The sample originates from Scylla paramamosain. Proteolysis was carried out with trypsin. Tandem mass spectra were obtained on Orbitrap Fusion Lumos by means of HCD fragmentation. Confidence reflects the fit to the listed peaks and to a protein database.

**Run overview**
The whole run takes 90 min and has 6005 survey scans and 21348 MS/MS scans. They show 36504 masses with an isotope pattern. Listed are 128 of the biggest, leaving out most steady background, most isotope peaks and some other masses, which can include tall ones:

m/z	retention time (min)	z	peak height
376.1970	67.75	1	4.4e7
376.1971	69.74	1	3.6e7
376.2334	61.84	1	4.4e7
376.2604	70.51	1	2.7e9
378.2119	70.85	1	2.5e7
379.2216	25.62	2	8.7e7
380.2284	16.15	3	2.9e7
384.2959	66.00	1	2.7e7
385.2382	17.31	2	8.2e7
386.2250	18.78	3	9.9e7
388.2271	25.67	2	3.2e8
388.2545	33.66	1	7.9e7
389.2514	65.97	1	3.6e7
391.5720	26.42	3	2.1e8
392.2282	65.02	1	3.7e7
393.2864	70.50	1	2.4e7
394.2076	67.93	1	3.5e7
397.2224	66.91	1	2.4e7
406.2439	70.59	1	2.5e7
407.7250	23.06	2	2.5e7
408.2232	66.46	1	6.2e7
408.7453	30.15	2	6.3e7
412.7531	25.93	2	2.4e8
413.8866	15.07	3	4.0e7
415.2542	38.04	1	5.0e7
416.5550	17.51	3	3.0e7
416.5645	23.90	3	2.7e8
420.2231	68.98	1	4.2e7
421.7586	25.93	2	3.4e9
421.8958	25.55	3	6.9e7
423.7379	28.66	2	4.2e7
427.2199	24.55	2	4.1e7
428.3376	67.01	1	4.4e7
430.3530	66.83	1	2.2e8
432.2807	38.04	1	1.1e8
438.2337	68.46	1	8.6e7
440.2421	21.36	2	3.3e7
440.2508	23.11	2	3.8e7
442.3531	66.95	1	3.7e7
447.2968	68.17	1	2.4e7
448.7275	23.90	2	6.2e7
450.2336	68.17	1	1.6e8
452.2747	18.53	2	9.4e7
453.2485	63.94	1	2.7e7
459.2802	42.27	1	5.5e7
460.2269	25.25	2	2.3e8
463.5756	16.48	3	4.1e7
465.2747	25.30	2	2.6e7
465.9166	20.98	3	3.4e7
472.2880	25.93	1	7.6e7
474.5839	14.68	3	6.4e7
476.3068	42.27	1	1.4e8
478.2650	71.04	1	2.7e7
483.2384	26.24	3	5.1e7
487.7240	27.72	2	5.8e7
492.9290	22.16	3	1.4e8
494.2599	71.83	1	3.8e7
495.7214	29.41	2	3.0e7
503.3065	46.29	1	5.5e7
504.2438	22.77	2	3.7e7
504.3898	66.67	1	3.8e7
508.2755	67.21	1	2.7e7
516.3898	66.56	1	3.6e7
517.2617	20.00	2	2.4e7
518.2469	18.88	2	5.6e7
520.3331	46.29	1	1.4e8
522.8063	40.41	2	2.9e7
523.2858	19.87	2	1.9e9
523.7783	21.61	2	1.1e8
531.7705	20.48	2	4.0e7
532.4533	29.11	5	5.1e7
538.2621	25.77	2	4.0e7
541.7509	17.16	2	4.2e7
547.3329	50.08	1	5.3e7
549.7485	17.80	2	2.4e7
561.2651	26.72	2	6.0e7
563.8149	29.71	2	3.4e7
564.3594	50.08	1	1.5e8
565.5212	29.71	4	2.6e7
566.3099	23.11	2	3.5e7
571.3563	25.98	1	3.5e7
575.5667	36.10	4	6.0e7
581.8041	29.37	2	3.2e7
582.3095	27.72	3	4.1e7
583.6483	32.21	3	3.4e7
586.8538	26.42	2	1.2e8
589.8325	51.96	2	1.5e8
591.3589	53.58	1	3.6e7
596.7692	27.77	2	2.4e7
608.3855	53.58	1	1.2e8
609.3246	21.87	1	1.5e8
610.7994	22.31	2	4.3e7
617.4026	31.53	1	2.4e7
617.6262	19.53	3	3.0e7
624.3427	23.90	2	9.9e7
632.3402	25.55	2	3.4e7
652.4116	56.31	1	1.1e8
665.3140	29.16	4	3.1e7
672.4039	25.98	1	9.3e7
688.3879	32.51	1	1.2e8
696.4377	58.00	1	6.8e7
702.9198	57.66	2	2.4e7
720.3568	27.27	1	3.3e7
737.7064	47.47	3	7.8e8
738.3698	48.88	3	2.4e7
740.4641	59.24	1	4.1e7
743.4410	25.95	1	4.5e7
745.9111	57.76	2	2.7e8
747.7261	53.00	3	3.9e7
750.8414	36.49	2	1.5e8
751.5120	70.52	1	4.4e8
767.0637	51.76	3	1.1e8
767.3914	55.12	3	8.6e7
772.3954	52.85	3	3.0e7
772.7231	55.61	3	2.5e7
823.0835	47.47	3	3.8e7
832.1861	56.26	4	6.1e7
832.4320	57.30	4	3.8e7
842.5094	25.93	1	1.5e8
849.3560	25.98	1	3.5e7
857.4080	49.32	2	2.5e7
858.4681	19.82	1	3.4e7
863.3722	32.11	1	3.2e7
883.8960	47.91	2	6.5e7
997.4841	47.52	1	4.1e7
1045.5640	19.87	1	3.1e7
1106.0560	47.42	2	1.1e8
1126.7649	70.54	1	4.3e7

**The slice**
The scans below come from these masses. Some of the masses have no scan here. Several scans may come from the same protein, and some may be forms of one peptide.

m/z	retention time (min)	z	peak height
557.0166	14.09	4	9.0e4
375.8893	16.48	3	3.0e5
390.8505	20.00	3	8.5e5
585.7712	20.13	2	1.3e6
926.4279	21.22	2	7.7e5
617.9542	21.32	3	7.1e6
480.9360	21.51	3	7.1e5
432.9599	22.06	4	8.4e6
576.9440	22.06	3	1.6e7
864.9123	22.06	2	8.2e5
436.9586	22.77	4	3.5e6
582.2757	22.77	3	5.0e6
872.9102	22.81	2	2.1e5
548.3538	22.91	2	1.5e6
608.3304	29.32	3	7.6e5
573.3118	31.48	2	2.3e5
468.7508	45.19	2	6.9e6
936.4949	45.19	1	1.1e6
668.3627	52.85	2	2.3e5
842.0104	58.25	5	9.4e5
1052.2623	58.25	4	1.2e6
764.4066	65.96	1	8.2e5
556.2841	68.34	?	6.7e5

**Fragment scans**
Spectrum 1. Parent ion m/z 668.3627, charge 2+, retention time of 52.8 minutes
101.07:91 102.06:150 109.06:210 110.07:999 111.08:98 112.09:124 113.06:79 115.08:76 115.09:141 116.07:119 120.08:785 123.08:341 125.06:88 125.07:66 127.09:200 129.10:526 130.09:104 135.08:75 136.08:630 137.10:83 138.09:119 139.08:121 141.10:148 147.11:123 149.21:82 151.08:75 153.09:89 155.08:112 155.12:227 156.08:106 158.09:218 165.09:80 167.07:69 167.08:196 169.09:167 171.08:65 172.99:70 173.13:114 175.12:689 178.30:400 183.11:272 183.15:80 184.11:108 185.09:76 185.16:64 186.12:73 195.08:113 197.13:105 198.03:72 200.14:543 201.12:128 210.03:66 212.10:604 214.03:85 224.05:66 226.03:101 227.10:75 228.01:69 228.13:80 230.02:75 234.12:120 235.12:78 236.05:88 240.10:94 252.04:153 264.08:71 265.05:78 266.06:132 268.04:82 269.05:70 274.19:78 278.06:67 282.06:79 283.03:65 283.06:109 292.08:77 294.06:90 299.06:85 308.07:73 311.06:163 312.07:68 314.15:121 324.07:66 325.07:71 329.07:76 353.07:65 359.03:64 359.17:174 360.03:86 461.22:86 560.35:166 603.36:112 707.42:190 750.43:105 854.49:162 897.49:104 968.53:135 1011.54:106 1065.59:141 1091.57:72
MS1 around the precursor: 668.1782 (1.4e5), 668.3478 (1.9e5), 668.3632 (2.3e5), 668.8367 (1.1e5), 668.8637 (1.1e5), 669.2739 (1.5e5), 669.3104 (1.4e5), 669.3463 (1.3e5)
Fragment annotation: 175.12 -> y1; 274.19 -> y2; 560.35 -> y5; 707.42 -> y6; 854.49 -> y7; 968.53 -> y8; 1065.59 -> y9; 158.09 -> y1-NH3; 112.09 -> imm. R-NH3; 120.08 -> imm. F
Putative peptide: [Carbamyl]-NLPNFFGKTVR
Assignment confidence: unlikely
Close rivals: NLPNFFGK[Carbamyl]TVR, unlikely
The site of the modification is ambiguous.
Source protein: Tyrosinase copper-binding domain-containing protein (O3P69_004987, A0AAW0UCQ1), if the peptide is right

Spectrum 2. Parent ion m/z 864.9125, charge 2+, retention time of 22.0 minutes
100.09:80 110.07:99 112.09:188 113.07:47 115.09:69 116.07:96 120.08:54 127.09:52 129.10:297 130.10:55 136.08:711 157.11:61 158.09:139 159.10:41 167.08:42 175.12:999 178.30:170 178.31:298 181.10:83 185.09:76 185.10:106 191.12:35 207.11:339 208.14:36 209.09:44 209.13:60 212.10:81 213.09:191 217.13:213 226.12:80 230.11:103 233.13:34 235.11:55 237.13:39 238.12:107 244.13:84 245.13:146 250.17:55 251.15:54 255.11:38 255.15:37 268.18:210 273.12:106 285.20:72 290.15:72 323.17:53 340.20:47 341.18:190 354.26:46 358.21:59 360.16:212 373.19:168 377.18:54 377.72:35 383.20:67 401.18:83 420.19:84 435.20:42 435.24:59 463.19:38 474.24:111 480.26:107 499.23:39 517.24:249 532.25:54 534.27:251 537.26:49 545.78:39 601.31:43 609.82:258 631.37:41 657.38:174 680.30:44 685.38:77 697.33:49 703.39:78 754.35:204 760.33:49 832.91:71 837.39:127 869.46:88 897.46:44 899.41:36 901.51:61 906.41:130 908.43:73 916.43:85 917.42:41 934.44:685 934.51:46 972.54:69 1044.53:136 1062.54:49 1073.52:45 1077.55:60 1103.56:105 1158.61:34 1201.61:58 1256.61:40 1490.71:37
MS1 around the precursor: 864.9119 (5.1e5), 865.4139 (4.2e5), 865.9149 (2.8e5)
Fragment annotation: 175.12 -> y1; 290.15 -> y2; 534.27 -> y4; 697.33 -> y5; 754.35 -> y6; 235.11 -> b2; 157.11 -> y1-H2O; 158.09 -> y1-NH3; 273.12 -> y2-NH3; 420.19 -> y3-NH3; 517.24 -> y4-NH3; 680.30 -> y5-NH3; 837.39 -> y7-CH4SO; 934.44 -> y8-CH4SO; 1490.71 -> b13-CH4SO; 207.11 -> a2; 832.91 -> p-CH4SO 2+; 341.18 -> int. PDK; 360.16 -> int. PFD; 112.09 -> imm. R-NH3; 120.08 -> imm. F; 136.08 -> imm. Y
Putative peptide: AYPDKRPM[Oxidation]GYPFDR
Assignment confidence: probable
Source protein: Tyrosinase copper-binding domain-containing protein (O3P69_004987, A0AAW0UCQ1)

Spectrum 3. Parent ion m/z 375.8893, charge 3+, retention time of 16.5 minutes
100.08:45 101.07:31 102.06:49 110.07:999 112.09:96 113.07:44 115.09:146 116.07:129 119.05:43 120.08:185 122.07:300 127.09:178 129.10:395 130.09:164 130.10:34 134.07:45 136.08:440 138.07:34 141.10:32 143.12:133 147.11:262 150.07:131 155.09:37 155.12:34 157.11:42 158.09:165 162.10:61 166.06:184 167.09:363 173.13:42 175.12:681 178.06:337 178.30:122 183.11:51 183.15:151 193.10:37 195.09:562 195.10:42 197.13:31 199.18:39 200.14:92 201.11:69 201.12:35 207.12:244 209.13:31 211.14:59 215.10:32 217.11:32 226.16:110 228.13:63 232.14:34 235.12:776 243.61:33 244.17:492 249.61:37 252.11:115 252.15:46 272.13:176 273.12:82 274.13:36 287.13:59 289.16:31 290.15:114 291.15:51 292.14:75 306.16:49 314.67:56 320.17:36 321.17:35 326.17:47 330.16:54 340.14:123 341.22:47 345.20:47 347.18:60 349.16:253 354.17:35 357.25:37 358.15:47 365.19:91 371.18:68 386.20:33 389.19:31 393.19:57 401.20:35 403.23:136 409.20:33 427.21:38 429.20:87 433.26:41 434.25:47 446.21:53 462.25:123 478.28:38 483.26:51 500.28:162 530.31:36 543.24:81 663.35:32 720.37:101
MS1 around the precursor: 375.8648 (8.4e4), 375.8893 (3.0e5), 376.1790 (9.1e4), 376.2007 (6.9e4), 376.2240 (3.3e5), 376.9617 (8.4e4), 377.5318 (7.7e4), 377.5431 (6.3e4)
Fragment annotation: 147.11 -> y1; 244.17 -> y2; 357.25 -> y3; 195.09 -> b2; 292.14 -> b3; 429.20 -> b4; 215.10 -> b4 2+; 543.24 -> b5; 272.13 -> b5 2+; 129.10 -> y1-H2O; 130.09 -> y1-NH3; 226.16 -> y2-H2O; 274.13 -> b3-H2O; 167.09 -> a2; 401.20 -> a4; 341.22 -> int. NLL; 349.16 -> int. PHN; 365.19 -> int. HNL; 462.25 -> int. PHNL; 478.28 -> int. HNLL; 110.07 -> imm. H
Putative peptide: GHPHNLLLPK
Assignment confidence: confident
Source protein: Tyrosinase copper-binding domain-containing protein (O3P69_004987, A0AAW0UCQ1)

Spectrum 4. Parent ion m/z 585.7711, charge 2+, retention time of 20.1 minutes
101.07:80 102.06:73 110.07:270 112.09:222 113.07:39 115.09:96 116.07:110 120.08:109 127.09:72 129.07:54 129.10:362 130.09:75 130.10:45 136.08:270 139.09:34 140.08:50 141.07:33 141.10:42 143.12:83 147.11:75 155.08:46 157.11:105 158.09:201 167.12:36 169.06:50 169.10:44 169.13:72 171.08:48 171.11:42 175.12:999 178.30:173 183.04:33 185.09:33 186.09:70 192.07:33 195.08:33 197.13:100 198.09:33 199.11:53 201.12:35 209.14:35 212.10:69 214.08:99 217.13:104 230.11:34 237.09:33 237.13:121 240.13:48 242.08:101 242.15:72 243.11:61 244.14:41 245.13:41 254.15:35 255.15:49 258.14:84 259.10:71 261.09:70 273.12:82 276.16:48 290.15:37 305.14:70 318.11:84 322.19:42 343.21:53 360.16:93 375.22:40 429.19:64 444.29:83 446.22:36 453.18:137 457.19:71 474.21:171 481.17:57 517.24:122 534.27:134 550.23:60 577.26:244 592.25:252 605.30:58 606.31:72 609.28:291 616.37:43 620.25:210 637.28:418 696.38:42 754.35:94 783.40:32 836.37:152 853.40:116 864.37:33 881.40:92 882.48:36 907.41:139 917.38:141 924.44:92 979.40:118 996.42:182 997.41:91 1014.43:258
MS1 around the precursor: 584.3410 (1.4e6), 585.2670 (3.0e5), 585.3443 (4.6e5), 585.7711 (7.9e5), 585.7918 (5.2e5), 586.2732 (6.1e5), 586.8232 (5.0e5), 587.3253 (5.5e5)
Relative to scan 2, this peptide measures about 558.28 Da lighter. Shared peaks include that scan's y1, y2, y4 and y6.
Fragment annotation: 175.12 -> y1; 290.15 -> y2; 534.27 -> y4; 754.35 -> y6; 917.38 -> y7; 1014.43 -> y8; 474.21 -> b4; 637.28 -> b5; 881.40 -> b7; 996.42 -> b8; 157.11 -> y1-H2O; 158.09 -> y1-NH3; 273.12 -> y2-NH3; 517.24 -> y4-NH3; 997.41 -> y8-NH3; 237.13 -> b2-NH3; 457.19 -> b4-NH3; 620.25 -> b5-NH3; 864.37 -> b7-NH3; 979.40 -> b8-NH3; 446.22 -> a4; 609.28 -> a5; 853.40 -> a7; 577.26 -> p-NH3 2+; 217.13 -> int. PF-CO; 245.13 -> int. PF; 261.09 -> int. PM[Dioxidation]; 318.11 -> int. PM[Dioxidation]G; 360.16 -> int. PFD; 481.17 -> int. PM[Dioxidation]GY; 112.09 -> imm. R-NH3; 120.08 -> imm. F; 136.08 -> imm. Y
Putative peptide: RPM[Dioxidation]GYPFDR
Assignment confidence: probable
Source protein: Tyrosinase copper-binding domain-containing protein (O3P69_004987, A0AAW0UCQ1)

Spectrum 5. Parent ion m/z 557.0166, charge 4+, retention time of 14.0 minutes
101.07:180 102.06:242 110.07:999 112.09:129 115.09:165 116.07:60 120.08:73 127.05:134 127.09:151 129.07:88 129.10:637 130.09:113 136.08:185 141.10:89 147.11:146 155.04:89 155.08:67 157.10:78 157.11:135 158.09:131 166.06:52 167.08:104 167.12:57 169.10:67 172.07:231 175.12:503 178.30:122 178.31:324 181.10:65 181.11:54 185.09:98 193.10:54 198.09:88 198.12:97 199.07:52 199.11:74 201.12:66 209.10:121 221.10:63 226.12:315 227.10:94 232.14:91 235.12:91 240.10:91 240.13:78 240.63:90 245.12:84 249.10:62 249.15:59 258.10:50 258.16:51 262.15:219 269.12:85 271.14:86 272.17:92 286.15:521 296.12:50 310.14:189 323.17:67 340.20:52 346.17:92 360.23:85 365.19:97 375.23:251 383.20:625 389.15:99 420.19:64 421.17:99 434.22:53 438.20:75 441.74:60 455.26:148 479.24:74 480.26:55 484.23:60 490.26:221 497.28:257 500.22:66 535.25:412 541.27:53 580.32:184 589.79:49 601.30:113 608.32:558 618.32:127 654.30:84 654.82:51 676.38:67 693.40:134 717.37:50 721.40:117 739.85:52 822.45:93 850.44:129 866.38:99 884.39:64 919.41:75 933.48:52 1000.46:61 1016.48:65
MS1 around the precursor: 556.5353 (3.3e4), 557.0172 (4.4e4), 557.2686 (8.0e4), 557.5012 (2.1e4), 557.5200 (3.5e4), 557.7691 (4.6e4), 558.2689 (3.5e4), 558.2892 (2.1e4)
Fragment annotation: 175.12 -> y1; 262.15 -> y2; 375.23 -> y3; 490.26 -> y4; 618.32 -> y5; 919.41 -> y8; 172.07 -> b2; 271.14 -> b3; 479.24 -> b5; 541.27 -> b10 2+; 589.79 -> b11 2+; 739.85 -> b14 2+; 157.11 -> y1-H2O; 158.09 -> y1-NH3; 245.12 -> y2-NH3; 601.30 -> y5-NH3; 155.04 -> b2-NH3; 484.23 -> b9-NH3 2+; 323.17 -> int. PPQ; 101.07 -> imm. Q; 102.06 -> imm. E; 110.07 -> imm. H; 112.09 -> imm. R-NH3
Putative peptide: GNVAHHDRPPPQGDEQDLSR
Assignment confidence: confident
Source protein: RZ-type domain-containing protein (O3P69_017686, A0AAW0TWV2)

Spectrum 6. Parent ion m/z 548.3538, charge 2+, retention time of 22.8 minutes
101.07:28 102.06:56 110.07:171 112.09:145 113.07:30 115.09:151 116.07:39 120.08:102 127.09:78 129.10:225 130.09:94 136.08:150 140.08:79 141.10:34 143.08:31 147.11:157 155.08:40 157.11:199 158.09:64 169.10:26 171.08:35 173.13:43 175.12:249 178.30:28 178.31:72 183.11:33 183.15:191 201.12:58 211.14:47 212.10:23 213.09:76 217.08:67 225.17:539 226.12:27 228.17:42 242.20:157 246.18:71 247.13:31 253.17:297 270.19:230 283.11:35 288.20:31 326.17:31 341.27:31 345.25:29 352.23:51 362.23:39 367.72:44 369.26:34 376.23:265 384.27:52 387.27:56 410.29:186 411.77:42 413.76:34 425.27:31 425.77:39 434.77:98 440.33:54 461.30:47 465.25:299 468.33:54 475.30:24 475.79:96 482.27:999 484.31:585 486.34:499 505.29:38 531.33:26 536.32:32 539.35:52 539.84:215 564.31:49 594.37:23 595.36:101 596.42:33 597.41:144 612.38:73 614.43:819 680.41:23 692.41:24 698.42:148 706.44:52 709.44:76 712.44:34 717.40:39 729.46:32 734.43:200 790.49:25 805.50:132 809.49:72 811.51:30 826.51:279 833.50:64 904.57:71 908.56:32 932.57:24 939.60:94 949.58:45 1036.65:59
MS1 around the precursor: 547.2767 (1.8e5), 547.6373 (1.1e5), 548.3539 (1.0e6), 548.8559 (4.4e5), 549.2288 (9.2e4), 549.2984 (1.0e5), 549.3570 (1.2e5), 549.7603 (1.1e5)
Fragment annotation: 147.11 -> y1; 246.18 -> y2; 345.25 -> y3; 614.43 -> y5; 729.46 -> y6; 826.51 -> y7; 413.76 -> y7 2+; 939.60 -> y8; 270.19 -> b2; 482.27 -> b4; 595.36 -> b5; 376.23 -> b6 2+; 425.77 -> b7 2+; 475.30 -> b8 2+; 129.10 -> y1-H2O; 130.09 -> y1-NH3; 228.17 -> y2-H2O; 597.41 -> y5-NH3; 712.44 -> y6-NH3; 809.49 -> y7-NH3; 461.30 -> y8-H2O 2+; 253.17 -> b2-NH3; 465.25 -> b4-NH3; 734.43 -> b6-NH3; 367.72 -> b6-NH3 2+; 833.50 -> b7-NH3; 932.57 -> b8-NH3; 242.20 -> a2; 539.35 -> p-H2O 2+; 539.84 -> p-NH3 2+; 183.15 -> int. IP-CO; 211.14 -> int. IP; 213.09 -> int. PD; 326.17 -> int. IPD; 369.26 -> int. LRV; 468.33 -> int. LRVV; 680.41 -> int. PDLRVV; 112.09 -> imm. R-NH3
Putative peptide: RIPDLRVVK
Assignment confidence: confident
Source protein: Tyrosinase copper-binding domain-containing protein (O3P69_004987, A0AAW0UCQ1)

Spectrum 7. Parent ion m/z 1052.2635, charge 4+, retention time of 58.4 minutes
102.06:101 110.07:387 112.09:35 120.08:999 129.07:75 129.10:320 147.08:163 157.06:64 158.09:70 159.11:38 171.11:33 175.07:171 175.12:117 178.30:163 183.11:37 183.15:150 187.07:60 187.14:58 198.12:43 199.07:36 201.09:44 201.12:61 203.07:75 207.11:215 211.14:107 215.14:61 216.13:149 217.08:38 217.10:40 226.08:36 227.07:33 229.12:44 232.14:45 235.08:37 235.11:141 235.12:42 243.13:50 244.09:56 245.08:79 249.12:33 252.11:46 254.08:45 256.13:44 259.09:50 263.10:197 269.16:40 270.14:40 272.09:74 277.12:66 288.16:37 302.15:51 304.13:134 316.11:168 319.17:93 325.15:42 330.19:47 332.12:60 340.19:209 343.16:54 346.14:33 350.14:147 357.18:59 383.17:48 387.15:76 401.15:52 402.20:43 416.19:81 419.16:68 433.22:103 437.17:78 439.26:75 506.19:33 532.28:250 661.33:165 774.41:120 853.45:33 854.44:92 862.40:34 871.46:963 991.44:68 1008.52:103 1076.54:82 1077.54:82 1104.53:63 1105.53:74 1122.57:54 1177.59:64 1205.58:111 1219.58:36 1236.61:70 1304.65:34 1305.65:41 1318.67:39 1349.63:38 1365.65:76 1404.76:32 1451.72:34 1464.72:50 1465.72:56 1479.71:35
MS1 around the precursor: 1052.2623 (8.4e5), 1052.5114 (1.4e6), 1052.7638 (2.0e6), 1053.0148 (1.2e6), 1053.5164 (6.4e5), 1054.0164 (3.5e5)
Fragment annotation: 175.12 -> y1; 232.14 -> y2; 319.17 -> y3; 433.22 -> y4; 532.28 -> y5; 661.33 -> y6; 774.41 -> y7; 871.46 -> y8; 1008.52 -> y9; 1122.57 -> y10; 1236.61 -> y11; 1365.65 -> y12; 1464.72 -> y13; 175.07 -> b2; 437.17 -> b4; 158.09 -> y1-NH3; 302.15 -> y3-NH3; 416.19 -> y4-NH3; 853.45 -> y8-H2O; 854.44 -> y8-NH3; 1105.53 -> y10-NH3; 1219.58 -> y11-NH3; 157.06 -> b2-H2O; 304.13 -> b3-H2O; 419.16 -> b4-H2O; 506.19 -> b5-H2O; 147.08 -> a2; 171.11 -> int. AV; 183.11 -> int. VT-H2O; 183.15 -> int. PL-CO; 187.07 -> int. AD; 187.14 -> int. TI-CO; 198.12 -> int. SK-H2O; 201.09 -> int. EA; 201.12 -> int. VT; 203.07 -> int. DS; 207.11 -> int. SF-CO; 211.14 -> int. PL; 215.14 -> int. TI; 216.13 -> int. SK; 217.08 -> int. DE-CO; 217.10 -> int. SF-H2O; 227.07 -> int. DE-H2O; 229.12 -> int. VE; 235.11 -> int. SF; 235.12 -> int. HP; 243.13 -> int. EL; 244.09 -> int. QD; 245.08 -> int. DE; 249.12 -> int. FE-CO; 252.11 -> int. NH; 259.09 -> int. EE; 263.10 -> int. FD; 270.14 -> int. SVT-H2O; 277.12 -> int. FE; 288.16 -> int. SVT; 316.11 -> int. ADE; 325.15 -> int. VEN-H2O; 332.12 -> int. SFD-H2O; 340.19 -> int. PLE; 343.16 -> int. VEN; 350.14 -> int. SFD; 357.18 -> int. IQD; 387.15 -> int. ADEA; 402.20 -> int. SKAD; 439.26 -> int. PLEV; 102.06 -> imm. E; 110.07 -> imm. H; 112.09 -> imm. R-NH3; 120.08 -> imm. F; 1465.72 -> y13 13C
Putative peptide: SSFDSSVTIQDRVSFEELISKADEAVENNHPLEVNSGR
Assignment confidence: probable
Source protein: Tyrosinase copper-binding domain-containing protein (O3P69_004987, A0AAW0UCQ1)

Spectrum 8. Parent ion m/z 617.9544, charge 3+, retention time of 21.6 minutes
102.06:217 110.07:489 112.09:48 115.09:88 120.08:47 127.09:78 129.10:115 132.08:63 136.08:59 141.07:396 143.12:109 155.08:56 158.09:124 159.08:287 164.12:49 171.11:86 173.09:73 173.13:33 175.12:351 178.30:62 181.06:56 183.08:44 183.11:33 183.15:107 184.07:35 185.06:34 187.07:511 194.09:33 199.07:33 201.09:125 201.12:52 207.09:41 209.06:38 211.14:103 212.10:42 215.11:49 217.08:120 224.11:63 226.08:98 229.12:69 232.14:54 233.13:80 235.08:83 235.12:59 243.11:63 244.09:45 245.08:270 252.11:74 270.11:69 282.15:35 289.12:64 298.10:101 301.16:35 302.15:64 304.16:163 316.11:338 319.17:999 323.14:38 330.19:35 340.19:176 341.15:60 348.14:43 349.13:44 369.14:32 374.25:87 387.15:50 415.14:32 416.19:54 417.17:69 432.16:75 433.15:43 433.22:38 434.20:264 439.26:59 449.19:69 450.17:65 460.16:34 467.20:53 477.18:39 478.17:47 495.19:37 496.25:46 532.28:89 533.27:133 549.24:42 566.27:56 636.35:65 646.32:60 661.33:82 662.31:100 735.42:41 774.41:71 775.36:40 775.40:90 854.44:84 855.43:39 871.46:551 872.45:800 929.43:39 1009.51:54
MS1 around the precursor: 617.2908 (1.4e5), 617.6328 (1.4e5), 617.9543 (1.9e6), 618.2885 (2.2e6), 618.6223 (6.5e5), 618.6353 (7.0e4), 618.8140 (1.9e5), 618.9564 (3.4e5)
Against scan 7, the neutral mass is about 2354.18 Da lighter. The peaks in common include that scan's y1, y2 and y3.
Fragment annotation: 175.12 -> y1; 232.14 -> y2; 319.17 -> y3; 434.20 -> y4; 533.27 -> y5; 662.31 -> y6; 775.40 -> y7; 872.45 -> y8; 1009.51 -> y9; 187.07 -> b2; 316.11 -> b3; 387.15 -> b4; 158.09 -> y1-NH3; 215.11 -> y2-NH3; 301.16 -> y3-H2O; 302.15 -> y3-NH3; 416.19 -> y4-H2O; 417.17 -> y4-NH3; 854.44 -> y8-H2O; 855.43 -> y8-NH3; 496.25 -> y9-H2O 2+; 298.10 -> b3-H2O; 369.14 -> b4-H2O; 159.08 -> a2; 143.12 -> int. AV-CO; 171.11 -> int. AV; 173.09 -> int. EA-CO; 183.08 -> int. EA-H2O; 183.15 -> int. PL-CO; 201.09 -> int. EA; 201.12 -> int. VE-CO; 211.14 -> int. PL; 217.08 -> int. DE-CO; 224.11 -> int. NH-CO; 226.08 -> int. EN-H2O; 229.12 -> int. VE; 235.12 -> int. HP; 244.09 -> int. EN; 245.08 -> int. DE; 252.11 -> int. NH; 340.19 -> int. PLE; 439.26 -> int. PLEV; 495.19 -> int. ENNH; 102.06 -> imm. E; 110.07 -> imm. H; 112.09 -> imm. R-NH3
Putative peptide: ADEAVENNHPLEVN[Deamidated]SGR
Assignment confidence: confident
Source protein: Tyrosinase copper-binding domain-containing protein (O3P69_004987, A0AAW0UCQ1)

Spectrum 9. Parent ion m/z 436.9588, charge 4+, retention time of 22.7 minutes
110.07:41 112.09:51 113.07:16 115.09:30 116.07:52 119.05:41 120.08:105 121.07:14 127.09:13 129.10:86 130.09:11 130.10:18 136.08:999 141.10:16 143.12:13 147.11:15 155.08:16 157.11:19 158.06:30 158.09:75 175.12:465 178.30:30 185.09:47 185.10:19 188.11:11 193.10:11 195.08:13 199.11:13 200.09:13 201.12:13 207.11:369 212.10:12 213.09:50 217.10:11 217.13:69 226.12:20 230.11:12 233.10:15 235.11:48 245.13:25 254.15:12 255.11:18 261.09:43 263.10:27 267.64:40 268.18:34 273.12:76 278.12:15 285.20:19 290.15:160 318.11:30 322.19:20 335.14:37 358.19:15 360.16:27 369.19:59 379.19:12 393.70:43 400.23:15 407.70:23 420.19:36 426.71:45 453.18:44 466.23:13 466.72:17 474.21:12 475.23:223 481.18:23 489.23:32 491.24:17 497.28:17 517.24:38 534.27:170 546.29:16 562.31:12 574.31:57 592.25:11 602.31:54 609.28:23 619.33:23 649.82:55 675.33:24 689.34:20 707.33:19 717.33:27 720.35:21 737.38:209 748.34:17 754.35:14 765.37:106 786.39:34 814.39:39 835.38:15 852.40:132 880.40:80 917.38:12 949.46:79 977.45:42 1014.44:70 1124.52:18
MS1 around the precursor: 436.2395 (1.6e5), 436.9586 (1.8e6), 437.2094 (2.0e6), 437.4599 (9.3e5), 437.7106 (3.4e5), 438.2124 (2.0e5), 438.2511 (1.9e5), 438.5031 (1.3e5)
Relative to scan 4, this peptide measures about 574.28 Da heavier. Shared peaks include that scan's y1, y2, y4, y6, y7 and y8.
Fragment annotation: 175.12 -> y1; 290.15 -> y2; 534.27 -> y4; 267.64 -> y4 2+; 754.35 -> y6; 917.38 -> y7; 1014.44 -> y8; 649.82 -> y10 2+; 707.33 -> y11 2+; 235.11 -> b2; 157.11 -> y1-H2O; 158.09 -> y1-NH3; 273.12 -> y2-NH3; 420.19 -> y3-NH3; 517.24 -> y4-NH3; 217.10 -> b2-H2O; 207.11 -> a2; 185.09 -> int. PD-CO; 213.09 -> int. PD; 217.13 -> int. PF-CO; 233.10 -> int. PM[Dioxidation]-CO; 245.13 -> int. PF; 261.09 -> int. PM[Dioxidation]; 263.10 -> int. FD; 285.20 -> int. KR; 318.11 -> int. PM[Dioxidation]G; 360.16 -> int. PFD; 400.23 -> int. DKR; 474.21 -> int. RPM[Dioxidation]G; 481.18 -> int. PM[Dioxidation]GY; 497.28 -> int. PDKR; 112.09 -> imm. R-NH3; 120.08 -> imm. F; 136.08 -> imm. Y
Putative peptide: AYPDKRPM[Dioxidation]GYPFDR
Assignment confidence: probable
Source protein: Tyrosinase copper-binding domain-containing protein (O3P69_004987, A0AAW0UCQ1)

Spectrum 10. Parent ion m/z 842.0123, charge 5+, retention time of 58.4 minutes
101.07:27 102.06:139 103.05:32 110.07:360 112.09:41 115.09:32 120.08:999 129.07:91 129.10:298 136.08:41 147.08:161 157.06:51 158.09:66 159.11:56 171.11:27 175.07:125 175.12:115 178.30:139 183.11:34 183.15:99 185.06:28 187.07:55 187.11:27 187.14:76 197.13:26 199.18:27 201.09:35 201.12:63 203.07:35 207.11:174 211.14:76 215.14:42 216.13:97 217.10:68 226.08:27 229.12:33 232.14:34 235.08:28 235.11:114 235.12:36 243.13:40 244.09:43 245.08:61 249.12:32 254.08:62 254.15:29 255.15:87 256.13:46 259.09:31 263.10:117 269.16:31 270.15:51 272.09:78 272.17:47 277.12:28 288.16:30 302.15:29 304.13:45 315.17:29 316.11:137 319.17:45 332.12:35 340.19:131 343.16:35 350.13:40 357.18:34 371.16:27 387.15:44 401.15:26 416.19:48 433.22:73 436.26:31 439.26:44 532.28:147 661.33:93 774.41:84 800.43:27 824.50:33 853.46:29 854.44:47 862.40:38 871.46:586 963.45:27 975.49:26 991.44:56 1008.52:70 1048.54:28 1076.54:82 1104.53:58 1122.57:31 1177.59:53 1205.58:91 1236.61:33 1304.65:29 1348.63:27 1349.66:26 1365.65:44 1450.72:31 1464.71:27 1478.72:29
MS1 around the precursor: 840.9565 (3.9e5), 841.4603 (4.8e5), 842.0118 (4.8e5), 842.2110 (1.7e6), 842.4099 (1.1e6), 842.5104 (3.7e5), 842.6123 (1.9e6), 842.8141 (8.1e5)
Same neutral mass as scan 7, in a different charge state and at about the same time. Shared peaks include that scan's y6, y7, y8, y9, y10, y11, y12 and y13.
Fragment annotation: 175.12 -> y1; 232.14 -> y2; 319.17 -> y3; 433.22 -> y4; 532.28 -> y5; 661.33 -> y6; 774.41 -> y7; 871.46 -> y8; 1008.52 -> y9; 1122.57 -> y10; 1236.61 -> y11; 1365.65 -> y12; 1464.71 -> y13; 175.07 -> b2; 158.09 -> y1-NH3; 302.15 -> y3-NH3; 416.19 -> y4-NH3; 853.46 -> y8-H2O; 854.44 -> y8-NH3; 1348.63 -> y12-NH3; 157.06 -> b2-H2O; 304.13 -> b3-H2O; 147.08 -> a2; 159.11 -> int. SV-CO; 171.11 -> int. AV; 183.11 -> int. VT-H2O; 183.15 -> int. PL-CO; 185.06 -> int. DS-H2O; 187.07 -> int. AD; 187.11 -> int. SV; 187.14 -> int. TI-CO; 197.13 -> int. TI-H2O; 201.09 -> int. EA; 201.12 -> int. VT; 203.07 -> int. DS; 207.11 -> int. SF-CO; 211.14 -> int. PL; 215.14 -> int. TI; 216.13 -> int. SK; 217.10 -> int. SF-H2O; 229.12 -> int. VE; 235.11 -> int. SF; 235.12 -> int. HP; 243.13 -> int. EL; 244.09 -> int. QD; 245.08 -> int. DE; 249.12 -> int. FE-CO; 259.09 -> int. EE; 263.10 -> int. FD; 270.15 -> int. SVT-H2O; 277.12 -> int. FE; 288.16 -> int. SVT; 315.17 -> int. KAD; 316.11 -> int. ADE; 332.12 -> int. SFD-H2O; 340.19 -> int. PLE; 343.16 -> int. VEN; 350.13 -> int. SFD; 357.18 -> int. IQD; 387.15 -> int. ADEA; 439.26 -> int. PLEV; 101.07 -> imm. Q; 102.06 -> imm. E; 110.07 -> imm. H; 112.09 -> imm. R-NH3; 120.08 -> imm. F
Putative peptide: SSFDSSVTIQDRVSFEELISKADEAVENNHPLEVNSGR
Assignment confidence: probable
Source protein: Tyrosinase copper-binding domain-containing protein (O3P69_004987, A0AAW0UCQ1)

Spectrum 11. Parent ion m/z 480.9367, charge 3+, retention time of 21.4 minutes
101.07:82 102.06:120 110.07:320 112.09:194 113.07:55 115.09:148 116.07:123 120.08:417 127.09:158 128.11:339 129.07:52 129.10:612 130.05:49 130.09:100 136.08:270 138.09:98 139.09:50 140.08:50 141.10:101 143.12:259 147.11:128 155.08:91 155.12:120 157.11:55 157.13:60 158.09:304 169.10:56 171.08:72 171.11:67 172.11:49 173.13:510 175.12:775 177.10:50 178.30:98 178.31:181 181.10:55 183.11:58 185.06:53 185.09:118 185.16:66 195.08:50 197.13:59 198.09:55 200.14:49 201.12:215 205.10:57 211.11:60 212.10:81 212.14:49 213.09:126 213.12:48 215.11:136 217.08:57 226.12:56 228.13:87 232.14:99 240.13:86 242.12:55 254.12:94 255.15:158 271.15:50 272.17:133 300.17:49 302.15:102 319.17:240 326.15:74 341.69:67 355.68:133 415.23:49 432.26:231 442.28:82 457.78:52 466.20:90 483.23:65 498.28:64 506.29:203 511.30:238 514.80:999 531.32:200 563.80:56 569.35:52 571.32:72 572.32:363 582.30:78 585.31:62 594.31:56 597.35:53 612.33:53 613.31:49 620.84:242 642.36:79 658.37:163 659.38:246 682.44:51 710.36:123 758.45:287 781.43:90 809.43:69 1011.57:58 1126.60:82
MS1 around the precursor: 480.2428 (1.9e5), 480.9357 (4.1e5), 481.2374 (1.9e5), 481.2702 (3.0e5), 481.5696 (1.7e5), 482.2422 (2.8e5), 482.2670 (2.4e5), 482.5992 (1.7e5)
Fragment annotation: 175.12 -> y1; 232.14 -> y2; 319.17 -> y3; 432.26 -> y4; 531.32 -> y5; 659.38 -> y6; 758.45 -> y7; 457.78 -> y8 2+; 514.80 -> y9 2+; 572.32 -> y10 2+; 620.84 -> y11 2+; 201.12 -> b2; 157.11 -> y1-H2O; 158.09 -> y1-NH3; 215.11 -> y2-NH3; 302.15 -> y3-NH3; 415.23 -> y4-NH3; 642.36 -> y6-NH3; 1011.57 -> y9-NH3; 506.29 -> y9-NH3 2+; 1126.60 -> y10-NH3; 563.80 -> y10-NH3 2+; 612.33 -> y11-NH3 2+; 183.11 -> b2-H2O; 173.13 -> a2; 185.09 -> int. PD-CO; 200.14 -> int. VQ-CO; 213.09 -> int. PD; 228.13 -> int. VQ; 271.15 -> int. NR; 483.23 -> int. PDNR; 498.28 -> int. NRVQ; 582.30 -> int. PDNRV; 710.36 -> int. PDNRVQ; 101.07 -> imm. Q; 112.09 -> imm. R-NH3
Putative peptide: VTPDNRVQVLSGR
Assignment confidence: confident
Source protein: Uncharacterized protein (O3P69_014239, A0AAW0TAL4)

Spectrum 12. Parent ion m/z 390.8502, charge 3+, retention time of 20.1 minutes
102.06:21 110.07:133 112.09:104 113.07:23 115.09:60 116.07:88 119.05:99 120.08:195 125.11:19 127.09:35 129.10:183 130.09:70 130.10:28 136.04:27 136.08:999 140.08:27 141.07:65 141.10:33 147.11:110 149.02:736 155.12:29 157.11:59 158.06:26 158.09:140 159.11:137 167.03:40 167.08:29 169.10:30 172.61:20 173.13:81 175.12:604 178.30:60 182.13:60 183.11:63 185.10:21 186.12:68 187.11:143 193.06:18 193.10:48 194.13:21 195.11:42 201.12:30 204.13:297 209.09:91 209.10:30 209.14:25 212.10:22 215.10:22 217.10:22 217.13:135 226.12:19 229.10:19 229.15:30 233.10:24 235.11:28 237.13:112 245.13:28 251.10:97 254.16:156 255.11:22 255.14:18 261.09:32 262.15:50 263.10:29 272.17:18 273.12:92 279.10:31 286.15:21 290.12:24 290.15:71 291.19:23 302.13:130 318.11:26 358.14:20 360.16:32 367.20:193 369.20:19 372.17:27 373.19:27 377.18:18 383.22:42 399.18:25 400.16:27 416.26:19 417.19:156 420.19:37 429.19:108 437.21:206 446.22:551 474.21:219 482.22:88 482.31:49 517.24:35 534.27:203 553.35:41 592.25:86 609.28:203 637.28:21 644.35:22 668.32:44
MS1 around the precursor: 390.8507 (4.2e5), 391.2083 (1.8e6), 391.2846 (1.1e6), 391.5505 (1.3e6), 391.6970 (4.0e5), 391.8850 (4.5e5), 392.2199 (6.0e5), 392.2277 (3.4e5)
Same neutral mass as scan 4, in a different charge state and at about the same time. Shared peaks include scan 4's b4, b5, y1, y2 and y4.
Fragment annotation: 175.12 -> y1; 290.15 -> y2; 437.21 -> y3; 534.27 -> y4; 254.16 -> b2; 417.19 -> b3; 474.21 -> b4; 637.28 -> b5; 157.11 -> y1-H2O; 158.09 -> y1-NH3; 273.12 -> y2-NH3; 420.19 -> y3-NH3; 517.24 -> y4-NH3; 237.13 -> b2-NH3; 399.18 -> b3-H2O; 400.16 -> b3-NH3; 229.10 -> b4-NH3 2+; 446.22 -> a4; 609.28 -> a5; 318.11 -> int. PM[Dioxidation]G; 360.16 -> int. PFD; 112.09 -> imm. R-NH3; 120.08 -> imm. F; 136.08 -> imm. Y
Putative peptide: RPM[Dioxidation]GYPFDR
Assignment confidence: probable
Source protein: Tyrosinase copper-binding domain-containing protein (O3P69_004987, A0AAW0UCQ1)

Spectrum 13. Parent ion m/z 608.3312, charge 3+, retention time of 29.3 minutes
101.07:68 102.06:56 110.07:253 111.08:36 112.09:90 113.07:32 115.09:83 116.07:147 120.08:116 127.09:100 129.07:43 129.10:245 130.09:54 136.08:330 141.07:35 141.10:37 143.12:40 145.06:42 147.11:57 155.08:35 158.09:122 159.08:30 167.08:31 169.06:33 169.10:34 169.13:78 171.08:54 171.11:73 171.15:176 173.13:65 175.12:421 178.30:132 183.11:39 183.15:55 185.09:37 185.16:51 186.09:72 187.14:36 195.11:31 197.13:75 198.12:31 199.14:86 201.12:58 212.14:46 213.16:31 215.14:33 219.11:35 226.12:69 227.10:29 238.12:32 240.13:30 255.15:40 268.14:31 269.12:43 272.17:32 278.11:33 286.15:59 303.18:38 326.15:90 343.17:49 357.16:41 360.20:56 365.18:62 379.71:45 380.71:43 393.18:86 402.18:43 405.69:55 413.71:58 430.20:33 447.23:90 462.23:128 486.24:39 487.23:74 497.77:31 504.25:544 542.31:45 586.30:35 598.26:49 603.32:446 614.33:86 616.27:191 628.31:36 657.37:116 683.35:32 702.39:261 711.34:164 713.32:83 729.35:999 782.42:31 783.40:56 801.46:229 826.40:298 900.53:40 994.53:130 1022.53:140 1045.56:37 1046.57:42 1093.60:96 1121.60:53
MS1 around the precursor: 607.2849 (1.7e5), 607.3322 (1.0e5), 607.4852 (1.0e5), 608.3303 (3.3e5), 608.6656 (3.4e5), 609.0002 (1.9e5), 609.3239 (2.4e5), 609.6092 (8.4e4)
Fragment annotation: 175.12 -> y1; 303.18 -> y2; 360.20 -> y3; 447.23 -> y4; 504.25 -> y5; 603.32 -> y6; 702.39 -> y7; 801.46 -> y8; 900.53 -> y9; 171.11 -> b2; 614.33 -> b6; 729.35 -> b7; 365.18 -> b7 2+; 826.40 -> b8; 413.71 -> b8 2+; 462.23 -> b9 2+; 1022.53 -> b10; 1121.60 -> b11; 158.09 -> y1-NH3; 286.15 -> y2-NH3; 343.17 -> y3-NH3; 430.20 -> y4-NH3; 486.24 -> y5-H2O; 487.23 -> y5-NH3; 586.30 -> y6-NH3; 782.42 -> y15-H2O 2+; 711.34 -> b7-H2O; 143.12 -> a2; 994.53 -> a10; 1093.60 -> a11; 129.07 -> int. GA; 145.06 -> int. GS; 169.13 -> int. PV-CO; 171.15 -> int. VV-CO; 186.09 -> int. GQ; 195.11 -> int. PP; 197.13 -> int. PV; 199.14 -> int. VV; 101.07 -> imm. Q; 112.09 -> imm. R-NH3
Putative peptide: LGATRDDPPVVVVGSGQR
Assignment confidence: confident
Source protein: Uncharacterized protein (O3P69_014239, A0AAW0TAL4)

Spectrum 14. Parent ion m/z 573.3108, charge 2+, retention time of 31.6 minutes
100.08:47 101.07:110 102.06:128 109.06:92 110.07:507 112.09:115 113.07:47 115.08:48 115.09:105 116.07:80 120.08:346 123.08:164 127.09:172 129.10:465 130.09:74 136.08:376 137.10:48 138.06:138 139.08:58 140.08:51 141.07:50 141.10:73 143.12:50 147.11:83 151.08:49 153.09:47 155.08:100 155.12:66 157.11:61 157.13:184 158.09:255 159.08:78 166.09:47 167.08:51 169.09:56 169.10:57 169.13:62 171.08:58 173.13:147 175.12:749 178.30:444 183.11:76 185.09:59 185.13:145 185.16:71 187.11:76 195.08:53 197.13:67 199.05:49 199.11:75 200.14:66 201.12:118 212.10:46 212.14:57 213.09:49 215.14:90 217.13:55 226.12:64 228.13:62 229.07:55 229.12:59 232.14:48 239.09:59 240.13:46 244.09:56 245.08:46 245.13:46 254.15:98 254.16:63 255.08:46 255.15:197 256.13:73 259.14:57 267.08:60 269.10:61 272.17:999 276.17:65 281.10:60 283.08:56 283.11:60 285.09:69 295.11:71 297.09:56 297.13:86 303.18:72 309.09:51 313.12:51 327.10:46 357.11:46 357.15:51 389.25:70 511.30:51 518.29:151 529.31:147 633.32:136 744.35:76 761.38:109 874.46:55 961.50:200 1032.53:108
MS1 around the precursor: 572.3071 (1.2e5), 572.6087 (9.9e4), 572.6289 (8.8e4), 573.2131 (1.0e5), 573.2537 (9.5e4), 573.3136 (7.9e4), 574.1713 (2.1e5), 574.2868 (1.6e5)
Fragment annotation: 175.12 -> y1; 276.17 -> y2; 389.25 -> y3; 518.29 -> y4; 633.32 -> y5; 761.38 -> y6; 874.46 -> y7; 961.50 -> y8; 1032.53 -> y9; 185.13 -> b2; 157.11 -> y1-H2O; 158.09 -> y1-NH3; 259.14 -> y2-NH3; 744.35 -> y6-NH3; 254.15 -> b3-H2O; 157.13 -> a2; 101.07 -> imm. Q; 102.06 -> imm. E; 112.09 -> imm. R-NH3
Putative peptide: IASLQDEITR
Assignment confidence: confident
Source protein: Dynactin subunit 1 (O3P69_007298, A0AAW0V5B8)

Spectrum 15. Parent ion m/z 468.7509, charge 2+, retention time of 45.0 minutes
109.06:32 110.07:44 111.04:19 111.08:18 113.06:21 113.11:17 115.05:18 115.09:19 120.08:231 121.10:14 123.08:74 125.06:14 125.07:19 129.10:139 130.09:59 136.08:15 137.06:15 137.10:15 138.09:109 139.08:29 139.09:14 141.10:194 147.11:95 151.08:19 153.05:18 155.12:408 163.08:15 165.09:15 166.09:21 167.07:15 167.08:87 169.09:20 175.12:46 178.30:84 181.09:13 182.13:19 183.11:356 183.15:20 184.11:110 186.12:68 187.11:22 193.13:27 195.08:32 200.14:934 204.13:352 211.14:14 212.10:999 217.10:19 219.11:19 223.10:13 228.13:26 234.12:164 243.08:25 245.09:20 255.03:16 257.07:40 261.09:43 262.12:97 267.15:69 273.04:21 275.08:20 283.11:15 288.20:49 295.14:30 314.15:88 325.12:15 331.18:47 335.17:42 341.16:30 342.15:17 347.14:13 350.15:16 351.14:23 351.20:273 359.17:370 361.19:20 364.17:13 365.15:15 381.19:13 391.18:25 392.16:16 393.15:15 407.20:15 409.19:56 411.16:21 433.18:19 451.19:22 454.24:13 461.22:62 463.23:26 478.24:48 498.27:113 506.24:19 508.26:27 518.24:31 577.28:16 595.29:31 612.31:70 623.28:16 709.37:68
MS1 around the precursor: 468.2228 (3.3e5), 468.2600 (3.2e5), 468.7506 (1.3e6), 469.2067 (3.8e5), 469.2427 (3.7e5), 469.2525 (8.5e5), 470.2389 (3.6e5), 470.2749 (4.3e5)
Fragment annotation: 147.11 -> y1; 204.13 -> y2; 351.20 -> y3; 498.27 -> y4; 612.31 -> y5; 709.37 -> y6; 228.13 -> b2; 129.10 -> y1-H2O; 130.09 -> y1-NH3; 186.12 -> y2-H2O; 187.11 -> y2-NH3; 595.29 -> y5-NH3; 200.14 -> a2; 359.17 -> int. PNF; 409.19 -> int. NFF; 506.24 -> int. PNFF; 120.08 -> imm. F
Putative peptide: NLPNFFGK
Assignment confidence: confident
Source protein: Tyrosinase copper-binding domain-containing protein (O3P69_004987, A0AAW0UCQ1)

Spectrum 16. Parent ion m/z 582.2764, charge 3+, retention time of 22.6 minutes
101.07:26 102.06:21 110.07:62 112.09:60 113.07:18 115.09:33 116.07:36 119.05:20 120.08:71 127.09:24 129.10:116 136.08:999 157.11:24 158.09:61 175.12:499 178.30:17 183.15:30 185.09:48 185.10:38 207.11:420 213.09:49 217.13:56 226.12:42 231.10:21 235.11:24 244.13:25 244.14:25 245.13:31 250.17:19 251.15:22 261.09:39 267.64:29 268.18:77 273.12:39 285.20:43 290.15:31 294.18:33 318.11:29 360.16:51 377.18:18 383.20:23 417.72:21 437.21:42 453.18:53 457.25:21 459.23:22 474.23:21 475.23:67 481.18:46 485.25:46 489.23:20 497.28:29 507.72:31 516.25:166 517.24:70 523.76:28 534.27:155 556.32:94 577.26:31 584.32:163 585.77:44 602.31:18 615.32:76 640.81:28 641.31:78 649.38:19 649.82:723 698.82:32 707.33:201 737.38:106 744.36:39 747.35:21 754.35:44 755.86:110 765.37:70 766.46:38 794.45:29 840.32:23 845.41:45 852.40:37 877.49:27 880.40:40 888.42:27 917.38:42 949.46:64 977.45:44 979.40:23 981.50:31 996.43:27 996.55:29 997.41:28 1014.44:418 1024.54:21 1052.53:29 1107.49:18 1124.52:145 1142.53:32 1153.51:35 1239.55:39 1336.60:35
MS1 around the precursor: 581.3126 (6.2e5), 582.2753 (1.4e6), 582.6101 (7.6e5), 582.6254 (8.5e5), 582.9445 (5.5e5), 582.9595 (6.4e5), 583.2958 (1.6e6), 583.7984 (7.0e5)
The same neutral mass as scan 9, at another charge and at about the same time. Shared peaks include scan 9's y2, y4, y4 2+, y6, y7, y8, y10 2+ and y11 2+.
Fragment annotation: 175.12 -> y1; 290.15 -> y2; 437.21 -> y3; 534.27 -> y4; 267.64 -> y4 2+; 754.35 -> y6; 917.38 -> y7; 1014.44 -> y8; 507.72 -> y8 2+; 585.77 -> y9 2+; 649.82 -> y10 2+; 707.33 -> y11 2+; 755.86 -> y12 2+; 235.11 -> b2; 157.11 -> y1-H2O; 158.09 -> y1-NH3; 273.12 -> y2-NH3; 516.25 -> y4-H2O; 517.24 -> y4-NH3; 996.43 -> y8-H2O; 997.41 -> y8-NH3; 1153.51 -> y9-NH3; 577.26 -> y9-NH3 2+; 640.81 -> y10-H2O 2+; 641.31 -> y10-NH3 2+; 698.82 -> y11-NH3 2+; 747.35 -> y12-NH3 2+; 207.11 -> a2; 185.09 -> int. PD-CO; 213.09 -> int. PD; 217.13 -> int. PF-CO; 244.13 -> int. DK; 245.13 -> int. PF; 261.09 -> int. PM[Dioxidation]; 285.20 -> int. KR; 318.11 -> int. PM[Dioxidation]G; 360.16 -> int. PFD; 481.18 -> int. PM[Dioxidation]GY; 497.28 -> int. PDKR; 112.09 -> imm. R-NH3; 120.08 -> imm. F; 136.08 -> imm. Y
Putative peptide: AYPDKRPM[Dioxidation]GYPFDR
Assignment confidence: probable
Source protein: Tyrosinase copper-binding domain-containing protein (O3P69_004987, A0AAW0UCQ1)

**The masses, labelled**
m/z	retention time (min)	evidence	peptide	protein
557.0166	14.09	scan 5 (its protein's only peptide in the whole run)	GNVAHHDRPPPQGDEQDLSR	RZ-type domain-containing protein (A0AAW0TWV2) (rests on one peptide)
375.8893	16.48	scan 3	GHPHNLLLPK	Tyrosinase copper-binding domain-containing protein (A0AAW0UCQ1)
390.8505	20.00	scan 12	RPM[Dioxidation]GYPFDR	Tyrosinase copper-binding domain-containing protein (A0AAW0UCQ1)
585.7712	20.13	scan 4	RPM[Dioxidation]GYPFDR	Tyrosinase copper-binding domain-containing protein (A0AAW0UCQ1)
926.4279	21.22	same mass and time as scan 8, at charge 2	ADEAVENNHPLEVN[Deamidated]SGR	Tyrosinase copper-binding domain-containing protein (A0AAW0UCQ1)
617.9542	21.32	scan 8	ADEAVENNHPLEVN[Deamidated]SGR	Tyrosinase copper-binding domain-containing protein (A0AAW0UCQ1)
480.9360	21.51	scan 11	VTPDNRVQVLSGR	Uncharacterized protein (A0AAW0TAL4)
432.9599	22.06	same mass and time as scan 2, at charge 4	AYPDKRPM[Oxidation]GYPFDR	Tyrosinase copper-binding domain-containing protein (A0AAW0UCQ1)
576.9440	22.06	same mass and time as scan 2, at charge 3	AYPDKRPM[Oxidation]GYPFDR	Tyrosinase copper-binding domain-containing protein (A0AAW0UCQ1)
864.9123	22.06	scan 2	AYPDKRPM[Oxidation]GYPFDR	Tyrosinase copper-binding domain-containing protein (A0AAW0UCQ1)
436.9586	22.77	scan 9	AYPDKRPM[Dioxidation]GYPFDR	Tyrosinase copper-binding domain-containing protein (A0AAW0UCQ1)
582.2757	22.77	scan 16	AYPDKRPM[Dioxidation]GYPFDR	Tyrosinase copper-binding domain-containing protein (A0AAW0UCQ1)
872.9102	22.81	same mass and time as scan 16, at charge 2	AYPDKRPM[Dioxidation]GYPFDR	Tyrosinase copper-binding domain-containing protein (A0AAW0UCQ1)
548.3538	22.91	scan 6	RIPDLRVVK	Tyrosinase copper-binding domain-containing protein (A0AAW0UCQ1)
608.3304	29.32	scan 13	LGATRDDPPVVVVGSGQR	Uncharacterized protein (A0AAW0TAL4)
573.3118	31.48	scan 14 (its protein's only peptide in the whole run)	IASLQDEITR	Dynactin subunit 1 (A0AAW0V5B8) (rests on one peptide)
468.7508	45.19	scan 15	NLPNFFGK	Tyrosinase copper-binding domain-containing protein (A0AAW0UCQ1)
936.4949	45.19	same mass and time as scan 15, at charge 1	NLPNFFGK	Tyrosinase copper-binding domain-containing protein (A0AAW0UCQ1)
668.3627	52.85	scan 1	[Carbamyl]-NLPNFFGKTVR (only a guess)	Tyrosinase copper-binding domain-containing protein (A0AAW0UCQ1), if the peptide is right
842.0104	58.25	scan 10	SSFDSSVTIQDRVSFEELISKADEAVENNHPLEVNSGR	Tyrosinase copper-binding domain-containing protein (A0AAW0UCQ1)
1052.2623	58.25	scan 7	SSFDSSVTIQDRVSFEELISKADEAVENNHPLEVNSGR	Tyrosinase copper-binding domain-containing protein (A0AAW0UCQ1)
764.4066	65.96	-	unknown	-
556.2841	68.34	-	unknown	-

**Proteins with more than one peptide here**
- Scans 2, 3, 4, 6, 7, 8, 9, 10, 12, 15 and 16: 7 peptides of Tyrosinase copper-binding domain-containing protein (O3P69_004987, A0AAW0UCQ1). These scans cover residues 532-569, 572-581 and 624-654 of its 664 residues. Scan 1 may belong here too.
- Scans 11 and 13: 2 peptides of Uncharacterized protein (O3P69_014239, A0AAW0TAL4). These scans cover residues 420-437 and 542-554 of its 863 residues.